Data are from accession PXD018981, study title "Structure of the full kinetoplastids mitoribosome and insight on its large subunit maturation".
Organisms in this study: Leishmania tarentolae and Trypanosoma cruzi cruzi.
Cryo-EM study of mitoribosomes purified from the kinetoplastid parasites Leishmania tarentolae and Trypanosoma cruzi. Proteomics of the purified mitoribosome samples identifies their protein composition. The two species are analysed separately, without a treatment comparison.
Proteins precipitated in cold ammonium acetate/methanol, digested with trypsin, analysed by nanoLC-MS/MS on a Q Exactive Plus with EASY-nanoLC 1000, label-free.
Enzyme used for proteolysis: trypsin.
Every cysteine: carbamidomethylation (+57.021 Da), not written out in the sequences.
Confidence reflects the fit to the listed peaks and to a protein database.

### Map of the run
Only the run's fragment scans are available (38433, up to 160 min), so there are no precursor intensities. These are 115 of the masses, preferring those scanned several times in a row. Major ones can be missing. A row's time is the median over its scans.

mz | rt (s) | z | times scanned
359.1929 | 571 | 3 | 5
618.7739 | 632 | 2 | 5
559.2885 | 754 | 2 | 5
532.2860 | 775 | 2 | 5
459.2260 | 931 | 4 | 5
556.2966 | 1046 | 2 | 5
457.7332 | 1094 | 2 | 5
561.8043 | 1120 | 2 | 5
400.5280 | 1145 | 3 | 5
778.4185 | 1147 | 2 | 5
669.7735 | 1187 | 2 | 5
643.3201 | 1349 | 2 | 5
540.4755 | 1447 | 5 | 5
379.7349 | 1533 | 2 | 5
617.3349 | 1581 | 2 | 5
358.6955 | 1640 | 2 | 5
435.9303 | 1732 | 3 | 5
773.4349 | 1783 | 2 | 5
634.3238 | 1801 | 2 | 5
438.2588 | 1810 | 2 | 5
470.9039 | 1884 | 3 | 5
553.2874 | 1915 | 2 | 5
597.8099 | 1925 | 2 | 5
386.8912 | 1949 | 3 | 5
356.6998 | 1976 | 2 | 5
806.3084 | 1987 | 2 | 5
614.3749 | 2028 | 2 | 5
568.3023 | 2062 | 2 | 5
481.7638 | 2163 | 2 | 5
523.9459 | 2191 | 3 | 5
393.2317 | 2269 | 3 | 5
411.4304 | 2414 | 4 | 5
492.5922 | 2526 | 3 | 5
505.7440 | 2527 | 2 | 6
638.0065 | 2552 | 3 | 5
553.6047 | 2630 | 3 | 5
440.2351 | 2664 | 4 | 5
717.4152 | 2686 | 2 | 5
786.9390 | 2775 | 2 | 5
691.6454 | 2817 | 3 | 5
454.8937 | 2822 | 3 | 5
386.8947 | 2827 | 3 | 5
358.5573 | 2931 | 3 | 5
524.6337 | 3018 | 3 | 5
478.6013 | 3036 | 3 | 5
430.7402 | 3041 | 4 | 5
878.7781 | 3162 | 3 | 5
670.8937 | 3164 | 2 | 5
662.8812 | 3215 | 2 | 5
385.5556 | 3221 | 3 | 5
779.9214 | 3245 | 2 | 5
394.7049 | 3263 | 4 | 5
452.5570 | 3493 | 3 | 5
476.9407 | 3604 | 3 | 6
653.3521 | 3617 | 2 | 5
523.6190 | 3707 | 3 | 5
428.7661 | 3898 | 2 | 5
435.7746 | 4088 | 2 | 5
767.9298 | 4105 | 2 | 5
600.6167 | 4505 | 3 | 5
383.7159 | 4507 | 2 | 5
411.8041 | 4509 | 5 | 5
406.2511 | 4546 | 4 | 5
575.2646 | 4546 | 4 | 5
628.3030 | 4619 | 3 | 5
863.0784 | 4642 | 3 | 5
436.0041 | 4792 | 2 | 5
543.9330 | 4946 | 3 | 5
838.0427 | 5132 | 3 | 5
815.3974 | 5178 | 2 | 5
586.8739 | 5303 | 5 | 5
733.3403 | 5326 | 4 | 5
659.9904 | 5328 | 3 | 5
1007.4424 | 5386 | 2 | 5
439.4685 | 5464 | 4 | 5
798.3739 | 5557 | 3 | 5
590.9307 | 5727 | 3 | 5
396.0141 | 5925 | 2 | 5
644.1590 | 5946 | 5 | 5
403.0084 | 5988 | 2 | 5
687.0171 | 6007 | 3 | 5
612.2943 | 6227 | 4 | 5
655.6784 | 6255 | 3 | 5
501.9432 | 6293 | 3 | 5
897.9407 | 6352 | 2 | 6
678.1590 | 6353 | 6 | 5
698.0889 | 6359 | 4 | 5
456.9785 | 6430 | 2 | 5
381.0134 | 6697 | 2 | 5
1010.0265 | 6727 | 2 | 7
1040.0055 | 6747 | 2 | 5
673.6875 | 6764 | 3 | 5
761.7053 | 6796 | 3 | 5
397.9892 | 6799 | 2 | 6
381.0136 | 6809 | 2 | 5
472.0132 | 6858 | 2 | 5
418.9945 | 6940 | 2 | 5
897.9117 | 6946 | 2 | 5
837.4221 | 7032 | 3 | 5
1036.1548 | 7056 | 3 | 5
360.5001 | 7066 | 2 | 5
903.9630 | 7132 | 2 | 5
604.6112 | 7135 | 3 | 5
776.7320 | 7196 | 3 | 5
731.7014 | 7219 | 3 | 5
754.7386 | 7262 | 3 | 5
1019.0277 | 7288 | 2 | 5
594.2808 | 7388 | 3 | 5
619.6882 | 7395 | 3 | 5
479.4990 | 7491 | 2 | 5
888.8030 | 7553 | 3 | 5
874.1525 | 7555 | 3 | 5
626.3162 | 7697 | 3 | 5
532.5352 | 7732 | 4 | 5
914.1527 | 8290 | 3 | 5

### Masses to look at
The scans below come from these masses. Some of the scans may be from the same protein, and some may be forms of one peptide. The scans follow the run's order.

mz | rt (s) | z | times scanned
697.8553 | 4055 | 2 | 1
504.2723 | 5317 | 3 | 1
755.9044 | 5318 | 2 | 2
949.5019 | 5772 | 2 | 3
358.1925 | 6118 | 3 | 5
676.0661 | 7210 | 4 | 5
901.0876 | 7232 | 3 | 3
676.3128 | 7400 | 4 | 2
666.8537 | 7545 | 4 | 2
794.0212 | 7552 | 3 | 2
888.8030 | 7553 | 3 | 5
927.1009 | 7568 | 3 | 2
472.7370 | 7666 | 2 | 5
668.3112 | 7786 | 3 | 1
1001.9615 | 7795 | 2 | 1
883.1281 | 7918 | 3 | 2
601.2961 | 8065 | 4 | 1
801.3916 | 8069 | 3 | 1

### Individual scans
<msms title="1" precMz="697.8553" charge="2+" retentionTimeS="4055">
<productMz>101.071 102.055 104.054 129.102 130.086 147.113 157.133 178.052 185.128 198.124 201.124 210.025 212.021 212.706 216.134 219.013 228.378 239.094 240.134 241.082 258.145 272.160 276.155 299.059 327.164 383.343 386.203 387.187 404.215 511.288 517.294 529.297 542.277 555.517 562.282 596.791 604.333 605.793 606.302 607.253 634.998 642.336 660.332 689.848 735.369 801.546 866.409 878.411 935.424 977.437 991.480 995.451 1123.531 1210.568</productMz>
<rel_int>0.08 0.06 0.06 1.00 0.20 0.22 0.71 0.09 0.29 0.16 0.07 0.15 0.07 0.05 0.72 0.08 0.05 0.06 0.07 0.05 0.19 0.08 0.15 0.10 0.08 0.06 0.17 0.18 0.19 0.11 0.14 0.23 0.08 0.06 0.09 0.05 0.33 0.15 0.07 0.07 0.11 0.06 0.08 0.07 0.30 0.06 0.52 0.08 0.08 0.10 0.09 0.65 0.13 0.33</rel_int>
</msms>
Top candidate: ALSKEMMSIQEK
Posterior probability: 0.99
Assigned peaks:
ion	m/z
imm Q	101.071
imm E	102.055
imm M	104.054
y1-H2O	129.102
y1-NH3	130.086
y1	147.113
a2	157.133
b2	185.128
internal-SK-H2O	198.124
internal-LS	201.124
internal-SK	216.134
y2-H2O	258.145
b3	272.160
y2	276.155
y3-H2O	386.203
y3-NH3	387.187
y3	404.215
b5-H2O	511.288
y4	517.294
b5	529.297
y9++	562.282
y10-H2O++	596.791
y5	604.333
y10++	605.793
b6	660.332
y6	735.369
y7	866.409
b8	878.411
y8-H2O	977.437
y8	995.451
y10	1210.568

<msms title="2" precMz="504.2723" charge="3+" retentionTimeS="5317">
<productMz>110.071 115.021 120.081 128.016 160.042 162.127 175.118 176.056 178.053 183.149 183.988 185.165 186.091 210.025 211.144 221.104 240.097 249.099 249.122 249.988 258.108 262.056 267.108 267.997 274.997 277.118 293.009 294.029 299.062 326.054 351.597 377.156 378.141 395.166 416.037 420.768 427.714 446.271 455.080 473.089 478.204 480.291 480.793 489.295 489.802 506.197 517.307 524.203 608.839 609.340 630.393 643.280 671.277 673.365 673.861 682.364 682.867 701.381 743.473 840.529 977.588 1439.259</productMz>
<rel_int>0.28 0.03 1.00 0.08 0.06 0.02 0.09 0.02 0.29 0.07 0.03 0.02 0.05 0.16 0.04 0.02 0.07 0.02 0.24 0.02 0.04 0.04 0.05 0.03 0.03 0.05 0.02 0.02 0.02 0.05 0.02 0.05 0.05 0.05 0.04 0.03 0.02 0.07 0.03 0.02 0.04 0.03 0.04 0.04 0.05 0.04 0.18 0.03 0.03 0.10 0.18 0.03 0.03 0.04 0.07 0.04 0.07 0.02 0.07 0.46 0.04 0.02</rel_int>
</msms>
Top candidate: FEQEHPLLASALR
Posterior probability: 0.99
Assigned peaks:
ion	m/z
imm H	110.071
imm F	120.081
y1	175.118
internal-PL-CO	183.149
internal-PL	211.144
internal-EQ-H2O	240.097
internal-EH-H2O	249.099
a2	249.122
internal-EQ	258.108
internal-EH	267.108
b2	277.118
internal-QEH-H2O	377.156
internal-QEH	395.166
y8++	420.768
y4	446.271
y9-H2O++	480.291
y9++	489.295
y5	517.307
y11-H2O++	608.839
y11-NH3++	609.340
y6	630.393
a5	643.280
b5	671.277
y12-H2O++	673.365
y12-NH3++	673.861
y12++	682.364
y7	743.473
y8	840.529
y9	977.588

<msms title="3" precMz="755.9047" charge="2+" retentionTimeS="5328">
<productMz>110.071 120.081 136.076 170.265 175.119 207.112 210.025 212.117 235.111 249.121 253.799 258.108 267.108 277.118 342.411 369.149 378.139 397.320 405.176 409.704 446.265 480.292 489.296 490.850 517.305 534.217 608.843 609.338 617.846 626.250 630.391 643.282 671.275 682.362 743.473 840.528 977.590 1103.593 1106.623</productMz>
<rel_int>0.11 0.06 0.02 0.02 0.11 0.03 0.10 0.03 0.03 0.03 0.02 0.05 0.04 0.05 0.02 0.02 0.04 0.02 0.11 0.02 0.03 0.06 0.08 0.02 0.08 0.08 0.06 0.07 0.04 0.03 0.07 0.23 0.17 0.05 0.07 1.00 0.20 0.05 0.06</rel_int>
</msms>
The same neutral mass as scan 2, in a different charge state and at about the same time. The peaks in common include scan 2's y4, y5, y6, y7, y8, y9, y9++ and y12++.
Top candidate: FEQEHPLLASALR
Posterior probability: 0.99
Assigned peaks:
ion	m/z
imm H	110.071
imm F	120.081
y1	175.119
a2	249.121
internal-EQ	258.108
internal-EH	267.108
b2	277.118
b3	405.176
y4	446.265
y9-H2O++	480.292
y9++	489.296
y5	517.305
b4	534.217
y11-H2O++	608.843
y11-NH3++	609.338
y11++	617.846
y6	630.391
a5	643.282
b5	671.275
y12++	682.362
y7	743.473
y8	840.528
y9	977.590
y10	1106.623

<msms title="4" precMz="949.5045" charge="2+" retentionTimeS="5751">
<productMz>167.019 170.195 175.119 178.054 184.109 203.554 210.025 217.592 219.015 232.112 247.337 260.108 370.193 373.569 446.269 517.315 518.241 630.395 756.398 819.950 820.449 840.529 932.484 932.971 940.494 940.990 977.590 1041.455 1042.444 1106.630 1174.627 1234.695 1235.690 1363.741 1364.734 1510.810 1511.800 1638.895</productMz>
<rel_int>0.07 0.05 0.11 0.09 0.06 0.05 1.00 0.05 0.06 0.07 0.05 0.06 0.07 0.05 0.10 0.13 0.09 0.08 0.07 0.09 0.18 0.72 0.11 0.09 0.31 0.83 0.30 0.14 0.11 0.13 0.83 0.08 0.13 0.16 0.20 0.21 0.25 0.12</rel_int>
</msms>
Relative to scan 2, this peptide measures about 387.20 Da heavier. The peaks in common include scan 2's y1, y4, y5, y6, y8 and y9.
Top candidate: QMKFEQEHPLLASALR
Posterior probability: 0.99
Assigned peaks:
ion	m/z
y1	175.119
a2	232.112
b2	260.108
b3-H2O	370.193
y4	446.269
y5	517.315
b4-NH3	518.241
y6	630.395
y14++	819.950
y14++ iso1	820.449
y8	840.529
precursor-H2O++	940.494
precursor-NH3++	940.990
y9	977.590
b8-NH3	1041.455
y10	1106.630
y11	1234.695
y11 iso1	1235.690
y12	1363.741
y12 iso1	1364.734
y13	1510.810
y14	1638.895

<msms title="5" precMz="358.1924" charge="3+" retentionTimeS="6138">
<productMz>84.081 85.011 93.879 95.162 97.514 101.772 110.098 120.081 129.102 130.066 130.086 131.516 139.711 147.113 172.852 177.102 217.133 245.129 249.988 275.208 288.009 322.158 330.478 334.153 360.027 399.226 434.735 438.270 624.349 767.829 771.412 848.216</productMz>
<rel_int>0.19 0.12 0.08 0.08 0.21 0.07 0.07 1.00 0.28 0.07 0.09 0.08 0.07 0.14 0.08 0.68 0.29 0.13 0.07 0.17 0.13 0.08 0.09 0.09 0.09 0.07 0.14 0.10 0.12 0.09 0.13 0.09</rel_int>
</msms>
Top candidate: GFPFWYKK
Posterior probability: 0.99
Assigned peaks:
ion	m/z
imm K-NH3	84.081
imm F	120.081
y1-H2O	129.102
y1-NH3	130.086
y1	147.113
a2	177.102
internal-FP-CO	217.133
internal-FP	245.129
y2	275.208
internal-FW	334.153
y6++	434.735
y3	438.270
y4	624.349
y5	771.412

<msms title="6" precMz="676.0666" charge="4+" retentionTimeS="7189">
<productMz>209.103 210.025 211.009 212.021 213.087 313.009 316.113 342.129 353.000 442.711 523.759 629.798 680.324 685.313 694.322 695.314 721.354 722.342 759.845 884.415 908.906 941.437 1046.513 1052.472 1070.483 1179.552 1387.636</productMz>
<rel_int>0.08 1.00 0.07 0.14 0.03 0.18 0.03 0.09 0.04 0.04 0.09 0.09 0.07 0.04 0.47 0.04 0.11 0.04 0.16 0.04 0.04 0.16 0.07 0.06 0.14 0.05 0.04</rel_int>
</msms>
Top candidate: HAYGNRFSIPDEMLEGYGEEMKK
Posterior probability: 0.90
Assigned peaks:
ion	m/z
b2	209.103
internal-PD	213.087
internal-GEE	316.113
internal-PDE	342.129
y7++	442.711
b9++	523.759
b11++	629.798
b12-H2O++	685.313
b12++	694.322
y6	721.354
b13++	759.845
y7	884.415
y8	941.437
b9	1046.513
y9-H2O	1052.472
y9	1070.483
b12	1387.636

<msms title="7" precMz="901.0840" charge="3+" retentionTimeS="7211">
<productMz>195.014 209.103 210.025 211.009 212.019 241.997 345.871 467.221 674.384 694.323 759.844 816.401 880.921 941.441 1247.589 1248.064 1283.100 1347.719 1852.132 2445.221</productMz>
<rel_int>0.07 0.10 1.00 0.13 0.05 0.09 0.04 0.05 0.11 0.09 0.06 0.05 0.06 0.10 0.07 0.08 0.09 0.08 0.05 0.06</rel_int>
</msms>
Same neutral mass as scan 6, at another charge and at about the same time. The peaks in common include that scan's b2, b12++, b13++ and y8.
Top candidate: HAYGNRFSIPDEMLEGYGEEMKK
Posterior probability: 0.90
Assigned peaks:
ion	m/z
b2	209.103
b8++	467.221
b12++	694.323
b13++	759.844
y8	941.441

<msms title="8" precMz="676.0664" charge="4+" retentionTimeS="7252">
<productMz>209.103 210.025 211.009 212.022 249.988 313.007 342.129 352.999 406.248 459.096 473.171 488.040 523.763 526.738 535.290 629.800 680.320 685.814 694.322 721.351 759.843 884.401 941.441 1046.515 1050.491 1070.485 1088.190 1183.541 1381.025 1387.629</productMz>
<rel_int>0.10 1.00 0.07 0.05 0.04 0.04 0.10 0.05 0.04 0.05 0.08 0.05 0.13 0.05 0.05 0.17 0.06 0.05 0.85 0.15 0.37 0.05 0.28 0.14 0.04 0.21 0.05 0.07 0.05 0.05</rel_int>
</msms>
The same precursor as scan 6. Recurring here: scan 6's b9++, b11++, b12, b12++, b13++, y6, y8 and y9.
Top candidate: HAYGNRFSIPDEMLEGYGEEMKK
Posterior probability: 0.99
Assigned peaks:
ion	m/z
b2	209.103
internal-PDE	342.129
y3	406.248
internal-PDEM	473.171
b9++	523.763
y9-H2O++	526.738
y4	535.290
b11++	629.800
b12-NH3++	685.814
b12++	694.322
y6	721.351
b13++	759.843
y8	941.441
b9	1046.515
y9	1070.485
b12	1387.629

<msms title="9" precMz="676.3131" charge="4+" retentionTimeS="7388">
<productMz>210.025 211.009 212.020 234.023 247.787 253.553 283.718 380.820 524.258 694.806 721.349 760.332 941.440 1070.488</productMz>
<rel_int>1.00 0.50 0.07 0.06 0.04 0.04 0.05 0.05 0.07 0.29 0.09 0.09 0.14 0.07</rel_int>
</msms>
Against scan 6, the neutral mass is about 0.99 Da heavier. Recurring here: scan 6's y6, y8 and y9. Moved by the same mass, divided by the ion's charge: scan 6's b9++ to 524.258, b12++ to 694.806, b13++ to 760.332.
Top candidate: HAYGN[+0.9840]RFSIPDEMLEGYGEEMKK
Posterior probability: 0.75
Assigned peaks:
ion	m/z
b9++	524.258
b12++	694.806
y6	721.349
b13++	760.332
y8	941.440
y9	1070.488

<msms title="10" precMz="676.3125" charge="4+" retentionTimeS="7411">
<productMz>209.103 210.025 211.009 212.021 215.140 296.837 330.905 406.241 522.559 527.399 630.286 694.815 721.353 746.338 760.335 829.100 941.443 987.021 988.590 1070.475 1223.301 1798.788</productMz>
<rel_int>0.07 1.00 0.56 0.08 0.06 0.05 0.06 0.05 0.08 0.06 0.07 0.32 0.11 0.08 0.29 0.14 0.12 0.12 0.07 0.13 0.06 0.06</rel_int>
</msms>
Against scan 6, the neutral mass is about 0.98 Da heavier. The peaks in common include scan 6's b2, y6, y8 and y9. Shifted by that mass, divided by the ion's charge: scan 6's b11++ to 630.286, b12++ to 694.815, b13++ to 760.335.
Top candidate: HAYGN[+0.9840]RFSIPDEMLEGYGEEMKK
Posterior probability: 0.75
Assigned peaks:
ion	m/z
b2	209.103
y3	406.241
b11++	630.286
b12++	694.815
y6	721.353
b13++	760.335
y8	941.443
y9	1070.475

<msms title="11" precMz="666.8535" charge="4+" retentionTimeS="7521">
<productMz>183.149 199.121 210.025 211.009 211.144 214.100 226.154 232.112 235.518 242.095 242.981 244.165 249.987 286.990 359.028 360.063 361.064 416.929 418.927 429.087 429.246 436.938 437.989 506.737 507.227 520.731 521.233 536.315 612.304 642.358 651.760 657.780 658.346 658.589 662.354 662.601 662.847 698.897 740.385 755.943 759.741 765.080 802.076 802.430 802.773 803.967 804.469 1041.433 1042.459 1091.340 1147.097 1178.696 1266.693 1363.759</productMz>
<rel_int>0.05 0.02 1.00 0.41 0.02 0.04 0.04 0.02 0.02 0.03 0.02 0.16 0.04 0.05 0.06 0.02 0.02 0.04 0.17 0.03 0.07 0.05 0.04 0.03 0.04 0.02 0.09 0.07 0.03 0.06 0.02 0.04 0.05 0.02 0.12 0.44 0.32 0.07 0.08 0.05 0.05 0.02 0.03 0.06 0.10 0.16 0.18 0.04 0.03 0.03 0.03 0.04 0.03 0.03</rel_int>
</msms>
Top candidate: QMKFEQEHPLLASALRQLDGQPK
Posterior probability: 0.90
Assigned peaks:
ion	m/z
y2-H2O	226.154
a2	232.112
b2-H2O	242.095
y2	244.165
y4	429.246
b8-H2O++	520.731
b8-NH3++	521.233
y15+++	536.315
y12++	642.358
precursor-H2O++++	662.354
precursor-NH3++++	662.601
precursor-NH3++++ iso1	662.847
y13++	698.897
y20+++	759.741
y21+++	802.430
y15++	803.967
y15++ iso1	804.469
b8-NH3	1041.433
b20++	1147.097
y12-NH3	1266.693

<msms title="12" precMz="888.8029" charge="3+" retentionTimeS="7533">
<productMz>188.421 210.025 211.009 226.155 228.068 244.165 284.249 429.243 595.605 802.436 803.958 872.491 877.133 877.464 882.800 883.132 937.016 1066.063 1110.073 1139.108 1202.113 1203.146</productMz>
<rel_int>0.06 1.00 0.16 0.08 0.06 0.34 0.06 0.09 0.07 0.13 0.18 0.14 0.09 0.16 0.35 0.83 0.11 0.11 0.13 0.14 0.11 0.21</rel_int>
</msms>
The same neutral mass as scan 11, at another charge and at about the same time. Recurring here: scan 11's y2, y4, y15++ and y21+++.
Top candidate: QMKFEQEHPLLASALRQLDGQPK
Posterior probability: 0.90
Assigned peaks:
ion	m/z
y2-H2O	226.155
y2	244.165
y4	429.243
y21+++	802.436
y15++	803.958
y16++	872.491
precursor-H2O+++	882.800
precursor-NH3+++	883.132
y17++	937.016
b19-NH3++	1110.073
y20++	1139.108
b21-H2O++	1202.113
y21++	1203.146

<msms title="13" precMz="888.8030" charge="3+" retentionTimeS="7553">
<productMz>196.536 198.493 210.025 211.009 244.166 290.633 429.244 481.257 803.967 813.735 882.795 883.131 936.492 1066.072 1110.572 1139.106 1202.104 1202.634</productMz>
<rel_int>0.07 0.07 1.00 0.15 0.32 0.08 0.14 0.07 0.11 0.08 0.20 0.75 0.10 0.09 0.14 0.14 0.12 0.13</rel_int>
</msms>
The same precursor as scan 12 and at about the same time. Shared peaks include that scan's y2, y4, y15++ and y20++.
Top candidate: QMKFEQEHPLLASALRQLDGQPK
Posterior probability: 0.60
Assigned peaks:
ion	m/z
y2	244.166
y4	429.244
y15++	803.967
precursor-H2O+++	882.795
precursor-NH3+++	883.131
y20++	1139.106
b21-H2O++	1202.104

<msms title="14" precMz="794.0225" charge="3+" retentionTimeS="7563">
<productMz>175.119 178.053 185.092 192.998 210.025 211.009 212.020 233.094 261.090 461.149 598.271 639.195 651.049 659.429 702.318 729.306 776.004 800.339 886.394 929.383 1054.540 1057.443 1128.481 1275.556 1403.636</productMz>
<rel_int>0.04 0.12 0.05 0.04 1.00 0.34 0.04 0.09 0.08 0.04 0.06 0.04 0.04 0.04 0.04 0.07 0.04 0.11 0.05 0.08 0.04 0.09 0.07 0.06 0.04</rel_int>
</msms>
Top candidate: EMMSIQEKQFAQEAMYMER
Posterior probability: 0.99
Assigned peaks:
ion	m/z
y1	175.119
a2	233.094
b2	261.090
b4-H2O	461.149
y4	598.271
y11++	702.318
y5	729.306
y6	800.339
y14-NH3++	886.394
y7	929.383
y8	1057.443
y9	1128.481
y10	1275.556

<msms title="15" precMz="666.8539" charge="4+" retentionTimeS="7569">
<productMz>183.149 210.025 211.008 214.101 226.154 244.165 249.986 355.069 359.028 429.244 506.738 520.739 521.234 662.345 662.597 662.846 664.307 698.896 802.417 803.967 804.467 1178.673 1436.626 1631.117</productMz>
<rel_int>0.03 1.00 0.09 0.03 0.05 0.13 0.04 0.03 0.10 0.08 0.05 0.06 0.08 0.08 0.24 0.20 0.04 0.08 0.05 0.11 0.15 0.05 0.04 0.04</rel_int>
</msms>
The same neutral mass as scan 12, in a different charge state. Shared peaks include scan 12's y2, y4 and y15++.
Top candidate: QMKFEQEHPLLASALRQLDGQPK
Posterior probability: 0.60
Assigned peaks:
ion	m/z
y2-H2O	226.154
y2	244.165
y4	429.244
precursor-H2O++++	662.345
precursor-NH3++++	662.597
precursor-NH3++++ iso1	662.846
b5	664.307
y13++	698.896
y15++	803.967
y15++ iso1	804.467

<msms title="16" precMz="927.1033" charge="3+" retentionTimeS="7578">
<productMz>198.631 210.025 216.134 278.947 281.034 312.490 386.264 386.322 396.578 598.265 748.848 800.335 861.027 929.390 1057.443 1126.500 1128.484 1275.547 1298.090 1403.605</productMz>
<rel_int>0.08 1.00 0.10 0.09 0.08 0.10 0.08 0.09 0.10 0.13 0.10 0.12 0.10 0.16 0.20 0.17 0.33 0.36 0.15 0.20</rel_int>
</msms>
Compared with scan 14, the neutral mass is about 399.24 Da heavier. Shared peaks include that scan's y4, y6, y7, y8, y9 and y10.
Top candidate: ALSKEMMSIQEKQFAQEAMYMER
Posterior probability: 0.90
Assigned peaks:
ion	m/z
internal-SK	216.134
y4	598.265
y6	800.335
y7	929.390
y8	1057.443
y9	1128.484
y10	1275.547
y21++	1298.090
y11	1403.605

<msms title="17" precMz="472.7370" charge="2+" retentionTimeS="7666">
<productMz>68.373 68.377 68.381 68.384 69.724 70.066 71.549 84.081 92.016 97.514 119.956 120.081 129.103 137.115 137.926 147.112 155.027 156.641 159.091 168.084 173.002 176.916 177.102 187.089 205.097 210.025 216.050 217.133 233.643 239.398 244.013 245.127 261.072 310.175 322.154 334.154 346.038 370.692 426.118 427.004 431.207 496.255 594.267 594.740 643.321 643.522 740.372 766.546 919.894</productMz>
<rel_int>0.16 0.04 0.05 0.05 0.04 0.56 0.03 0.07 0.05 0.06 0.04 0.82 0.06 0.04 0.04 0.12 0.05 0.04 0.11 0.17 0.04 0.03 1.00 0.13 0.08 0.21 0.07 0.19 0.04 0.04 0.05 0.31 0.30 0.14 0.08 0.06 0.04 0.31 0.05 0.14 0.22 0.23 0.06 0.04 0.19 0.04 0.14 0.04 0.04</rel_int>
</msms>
Against scan 5, this peptide measures about 128.10 Da lighter. Recurring here: that scan's y1. Shifted by that mass, divided by the ion's charge: scan 5's y3 to 310.175 (y2 here), y4 to 496.255 (y3 here), y5 to 643.321 (y4 here), y6++ to 370.692 (y5++ here).
Top candidate: GFPFWYK
Posterior probability: 0.98
Assigned peaks:
ion	m/z
imm P	70.066
imm K-NH3	84.081
imm F	120.081
y1-H2O	129.103
y1	147.112
imm W	159.091
a2	177.102
b2-H2O	187.089
b2	205.097
internal-FP-CO	217.133
internal-FP	245.127
y2	310.175
internal-FW	334.154
y5++	370.692
b4-H2O	431.207
y3	496.255
internal-PFWY	594.267
y4	643.321
y5	740.372

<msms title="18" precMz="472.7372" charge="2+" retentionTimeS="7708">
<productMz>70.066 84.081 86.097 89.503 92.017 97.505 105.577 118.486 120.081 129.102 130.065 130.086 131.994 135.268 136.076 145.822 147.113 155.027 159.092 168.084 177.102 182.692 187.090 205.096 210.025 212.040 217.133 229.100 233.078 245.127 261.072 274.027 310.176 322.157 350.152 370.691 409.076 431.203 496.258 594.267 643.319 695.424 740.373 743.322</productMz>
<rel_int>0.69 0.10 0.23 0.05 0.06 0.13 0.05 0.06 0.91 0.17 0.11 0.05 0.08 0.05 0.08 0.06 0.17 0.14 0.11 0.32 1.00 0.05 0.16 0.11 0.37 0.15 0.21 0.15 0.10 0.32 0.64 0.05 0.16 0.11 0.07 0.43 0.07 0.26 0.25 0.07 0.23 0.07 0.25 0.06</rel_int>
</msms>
The same precursor as scan 17. The peaks in common include that scan's b2, y1, y2, y3, y4, y5 and y5++.
Top candidate: GFPFWYK
Posterior probability: 0.99
Assigned peaks:
ion	m/z
imm P	70.066
imm K-NH3	84.081
imm F	120.081
y1-H2O	129.102
y1-NH3	130.086
imm Y	136.076
y1	147.113
imm W	159.092
a2	177.102
b2-H2O	187.090
b2	205.096
internal-FP-CO	217.133
internal-FP	245.127
y2	310.176
internal-WY-CO	322.157
internal-WY	350.152
y5++	370.691
b4-H2O	431.203
y3	496.258
internal-PFWY	594.267
y4	643.319
y5	740.373

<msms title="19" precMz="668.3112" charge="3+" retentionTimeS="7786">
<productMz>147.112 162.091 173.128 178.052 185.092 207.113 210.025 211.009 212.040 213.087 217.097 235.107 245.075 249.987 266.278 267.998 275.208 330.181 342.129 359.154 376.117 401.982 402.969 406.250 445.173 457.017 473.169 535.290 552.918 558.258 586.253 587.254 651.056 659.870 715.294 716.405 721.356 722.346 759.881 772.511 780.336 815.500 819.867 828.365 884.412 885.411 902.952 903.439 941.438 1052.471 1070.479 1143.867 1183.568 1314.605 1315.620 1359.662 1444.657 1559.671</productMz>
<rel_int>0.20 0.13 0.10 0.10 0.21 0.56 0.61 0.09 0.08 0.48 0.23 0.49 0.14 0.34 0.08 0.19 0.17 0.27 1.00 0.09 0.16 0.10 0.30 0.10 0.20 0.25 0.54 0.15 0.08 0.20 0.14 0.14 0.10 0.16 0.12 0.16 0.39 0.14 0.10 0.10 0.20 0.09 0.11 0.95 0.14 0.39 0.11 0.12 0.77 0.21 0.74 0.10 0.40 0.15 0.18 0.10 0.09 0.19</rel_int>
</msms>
Compared with scan 8, this peptide measures about 698.32 Da lighter. The peaks in common include that scan's y3, y4, y6, y8 and y9.
Top candidate: FSIPDEMLEGYGEEMKK
Posterior probability: 0.99
Assigned peaks:
ion	m/z
y1	147.112
internal-PD-CO	185.092
a2	207.113
internal-PD	213.087
b2-H2O	217.097
b2	235.107
internal-DE	245.075
y2	275.208
b3-H2O	330.181
internal-PDE	342.129
internal-DEM	376.117
y3	406.250
internal-PDEM	473.169
y4	535.290
internal-PDEML	586.253
internal-PDEMLE	715.294
y6	721.356
y14++	828.365
y7	884.412
y8	941.438
y9-H2O	1052.471
y9	1070.479
y10	1183.568
y11	1314.605
y11 iso1	1315.620

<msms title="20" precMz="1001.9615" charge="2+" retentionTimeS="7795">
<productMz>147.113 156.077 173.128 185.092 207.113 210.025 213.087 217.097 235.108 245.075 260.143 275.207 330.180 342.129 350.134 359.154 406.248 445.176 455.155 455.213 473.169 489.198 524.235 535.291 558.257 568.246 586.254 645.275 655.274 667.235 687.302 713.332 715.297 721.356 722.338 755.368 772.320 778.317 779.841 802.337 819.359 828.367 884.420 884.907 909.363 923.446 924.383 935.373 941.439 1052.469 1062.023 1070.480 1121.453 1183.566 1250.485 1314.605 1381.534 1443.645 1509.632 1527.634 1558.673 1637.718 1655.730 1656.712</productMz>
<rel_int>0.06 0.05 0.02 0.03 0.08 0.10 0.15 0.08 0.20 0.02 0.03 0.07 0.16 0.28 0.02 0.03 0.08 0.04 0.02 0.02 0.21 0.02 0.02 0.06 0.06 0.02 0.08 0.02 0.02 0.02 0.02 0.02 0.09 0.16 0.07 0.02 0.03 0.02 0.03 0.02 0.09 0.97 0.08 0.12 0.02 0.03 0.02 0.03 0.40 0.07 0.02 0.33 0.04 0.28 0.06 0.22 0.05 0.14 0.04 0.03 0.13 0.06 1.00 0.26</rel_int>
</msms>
Same neutral mass as scan 19, at another charge and at about the same time. The peaks in common include that scan's y4, y6, y7, y8, y9, y10, y11 and y14++.
Top candidate: FSIPDEMLEGYGEEMKK
Posterior probability: 0.99
Assigned peaks:
ion	m/z
y1	147.113
internal-PD-CO	185.092
a2	207.113
internal-PD	213.087
b2-H2O	217.097
b2	235.108
internal-DE	245.075
internal-MK	260.143
y2	275.207
b3-H2O	330.180
internal-PDE	342.129
internal-EGY	350.134
y3	406.248
internal-IPDE	455.213
internal-PDEM	473.169
internal-DEML	489.198
y4	535.291
internal-PDEML	586.254
internal-PDEMLE	715.297
y6	721.356
y13++	779.841
b7-H2O	802.337
y14-H2O++	819.359
y14++	828.367
y7	884.420
y15++	884.907
y8	941.439
y9-H2O	1052.469
y9	1070.480
y10	1183.566
y11	1314.605
y12	1443.645
y13	1558.673
y14-H2O	1637.718
y14	1655.730

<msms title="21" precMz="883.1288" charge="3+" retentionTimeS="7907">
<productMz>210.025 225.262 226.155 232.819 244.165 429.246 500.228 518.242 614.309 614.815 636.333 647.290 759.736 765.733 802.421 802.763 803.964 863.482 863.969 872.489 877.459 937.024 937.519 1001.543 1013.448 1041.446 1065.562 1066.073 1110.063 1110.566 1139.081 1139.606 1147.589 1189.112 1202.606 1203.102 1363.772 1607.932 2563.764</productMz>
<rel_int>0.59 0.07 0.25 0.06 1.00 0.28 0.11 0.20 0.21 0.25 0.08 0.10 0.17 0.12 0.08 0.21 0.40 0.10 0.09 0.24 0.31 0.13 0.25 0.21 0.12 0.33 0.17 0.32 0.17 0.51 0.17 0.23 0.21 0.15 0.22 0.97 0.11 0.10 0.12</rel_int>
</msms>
Against scan 11, the neutral mass is about 17.02 Da lighter. The peaks in common include scan 11's y2, y4, y15++ and y20+++.
Top candidate: [-17.0265]-QMKFEQEHPLLASALRQLDGQPK
Posterior probability: 0.90
Assigned peaks:
ion	m/z
y2-H2O	226.155
y2	244.165
y4	429.246
b4-H2O	500.228
b4	518.242
b5	647.290
y20+++	759.736
y15++	803.964
y16-H2O++	863.482
y16-NH3++	863.969
y16++	872.489
precursor-NH3+++	877.459
y17++	937.024
y17++ iso1	937.519
a8	1013.448
b8	1041.446
y19++	1065.562
b19++	1110.063
y20++	1139.081
b21++	1202.606

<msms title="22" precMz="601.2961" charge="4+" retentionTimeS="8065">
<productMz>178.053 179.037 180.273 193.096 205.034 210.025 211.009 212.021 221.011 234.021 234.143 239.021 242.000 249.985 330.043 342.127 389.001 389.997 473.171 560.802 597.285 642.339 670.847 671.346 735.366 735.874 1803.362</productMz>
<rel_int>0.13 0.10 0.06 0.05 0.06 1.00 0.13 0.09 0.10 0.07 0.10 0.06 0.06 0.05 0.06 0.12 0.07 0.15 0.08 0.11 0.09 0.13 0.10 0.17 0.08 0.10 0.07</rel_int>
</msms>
Top candidate: FSIPDEMLEGYGEEMKKALSK
Posterior probability: 0.90
Assigned peaks:
ion	m/z
y2	234.143
y10++	560.802
y11++	642.339
y12++	670.847
y13++	735.366
y13++ iso1	735.874

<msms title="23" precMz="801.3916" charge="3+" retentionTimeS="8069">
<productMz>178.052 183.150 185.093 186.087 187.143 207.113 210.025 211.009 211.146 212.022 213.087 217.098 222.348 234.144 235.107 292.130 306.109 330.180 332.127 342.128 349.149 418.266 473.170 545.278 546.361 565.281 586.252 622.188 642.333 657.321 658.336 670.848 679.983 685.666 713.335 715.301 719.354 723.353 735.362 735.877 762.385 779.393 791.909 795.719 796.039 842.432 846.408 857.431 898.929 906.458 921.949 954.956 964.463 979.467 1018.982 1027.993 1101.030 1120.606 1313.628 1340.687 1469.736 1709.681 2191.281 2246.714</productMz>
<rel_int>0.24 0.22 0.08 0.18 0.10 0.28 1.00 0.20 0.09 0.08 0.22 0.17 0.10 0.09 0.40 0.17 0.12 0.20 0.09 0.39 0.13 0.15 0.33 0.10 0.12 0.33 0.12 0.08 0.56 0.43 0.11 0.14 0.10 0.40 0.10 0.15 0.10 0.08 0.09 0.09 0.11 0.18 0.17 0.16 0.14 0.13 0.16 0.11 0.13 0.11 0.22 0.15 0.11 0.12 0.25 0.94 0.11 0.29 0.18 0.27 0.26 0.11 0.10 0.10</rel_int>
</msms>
The same neutral mass as scan 22, at another charge and at about the same time. Recurring here: that scan's y2, y11++, y12++ and y13++.
Top candidate: FSIPDEMLEGYGEEMKKALSK
Posterior probability: 0.99
Assigned peaks:
ion	m/z
a2	207.113
b2-H2O	217.098
y2	234.144
b2	235.107
b3-H2O	330.180
internal-PDE	342.128
y4	418.266
internal-PDEM	473.170
y5	546.361
internal-PDEML	586.252
y11++	642.333
y12++	670.848
y18+++	685.666
internal-PDEMLE	715.301
y13++	735.362
y14++	791.909
precursor-NH3+++	795.719
y15++	857.431
y16++	921.949
y17++	979.467
y18-H2O++	1018.982
y18++	1027.993
y10	1120.606
y12	1340.687
y13	1469.736

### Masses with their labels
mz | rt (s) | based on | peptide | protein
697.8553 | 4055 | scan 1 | ALSKEMMSIQEK | Uncharacterized protein (A0A2V2WLL9)
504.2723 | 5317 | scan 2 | FEQEHPLLASALR | Uncharacterized protein (A0A2V2WLL9)
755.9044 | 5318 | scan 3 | FEQEHPLLASALR | Uncharacterized protein (A0A2V2WLL9)
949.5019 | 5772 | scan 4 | QMKFEQEHPLLASALR | Uncharacterized protein (A0A2V2WLL9)
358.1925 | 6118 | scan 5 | GFPFWYKK | Uncharacterized protein (A0A2V2WLL9)
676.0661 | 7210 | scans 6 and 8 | HAYGNRFSIPDEMLEGYGEEMKK | Uncharacterized protein (A0A2V2WLL9)
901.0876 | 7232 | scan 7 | HAYGNRFSIPDEMLEGYGEEMKK | Uncharacterized protein (A0A2V2WLL9)
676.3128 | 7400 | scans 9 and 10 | HAYGN[+0.9840]RFSIPDEMLEGYGEEMKK (uncertain) | Uncharacterized protein (A0A2V2WLL9), if the peptide is right
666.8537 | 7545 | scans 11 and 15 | QMKFEQEHPLLASALRQLDGQPK | Uncharacterized protein (A0A2V2WLL9)
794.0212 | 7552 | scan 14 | EMMSIQEKQFAQEAMYMER | Uncharacterized protein (A0A2V2WLL9)
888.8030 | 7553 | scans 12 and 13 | QMKFEQEHPLLASALRQLDGQPK | Uncharacterized protein (A0A2V2WLL9)
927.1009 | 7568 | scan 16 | ALSKEMMSIQEKQFAQEAMYMER | Uncharacterized protein (A0A2V2WLL9)
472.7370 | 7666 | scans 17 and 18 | GFPFWYK | Uncharacterized protein (A0A2V2WLL9)
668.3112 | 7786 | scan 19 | FSIPDEMLEGYGEEMKK | Uncharacterized protein (A0A2V2WLL9)
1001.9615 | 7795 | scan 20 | FSIPDEMLEGYGEEMKK | Uncharacterized protein (A0A2V2WLL9)
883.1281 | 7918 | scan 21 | [-17.0265]-QMKFEQEHPLLASALRQLDGQPK | Uncharacterized protein (A0A2V2WLL9)
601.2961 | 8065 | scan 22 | FSIPDEMLEGYGEEMKKALSK | Uncharacterized protein (A0A2V2WLL9)
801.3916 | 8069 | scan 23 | FSIPDEMLEGYGEEMKKALSK | Uncharacterized protein (A0A2V2WLL9)

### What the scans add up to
- Scans 1, 2, 3, 4, 5, 6, 7, 8, 11, 12, 14, 16, 17, 18, 19, 20, 21, 22 and 23: 11 peptides of Uncharacterized protein (C3747_87g53, A0A2V2WLL9, Trypanosoma cruzi). These scans cover residues 129-159 and 165-210 of its 429 residues. Scans 9, 10, 13 and 15 may belong here too.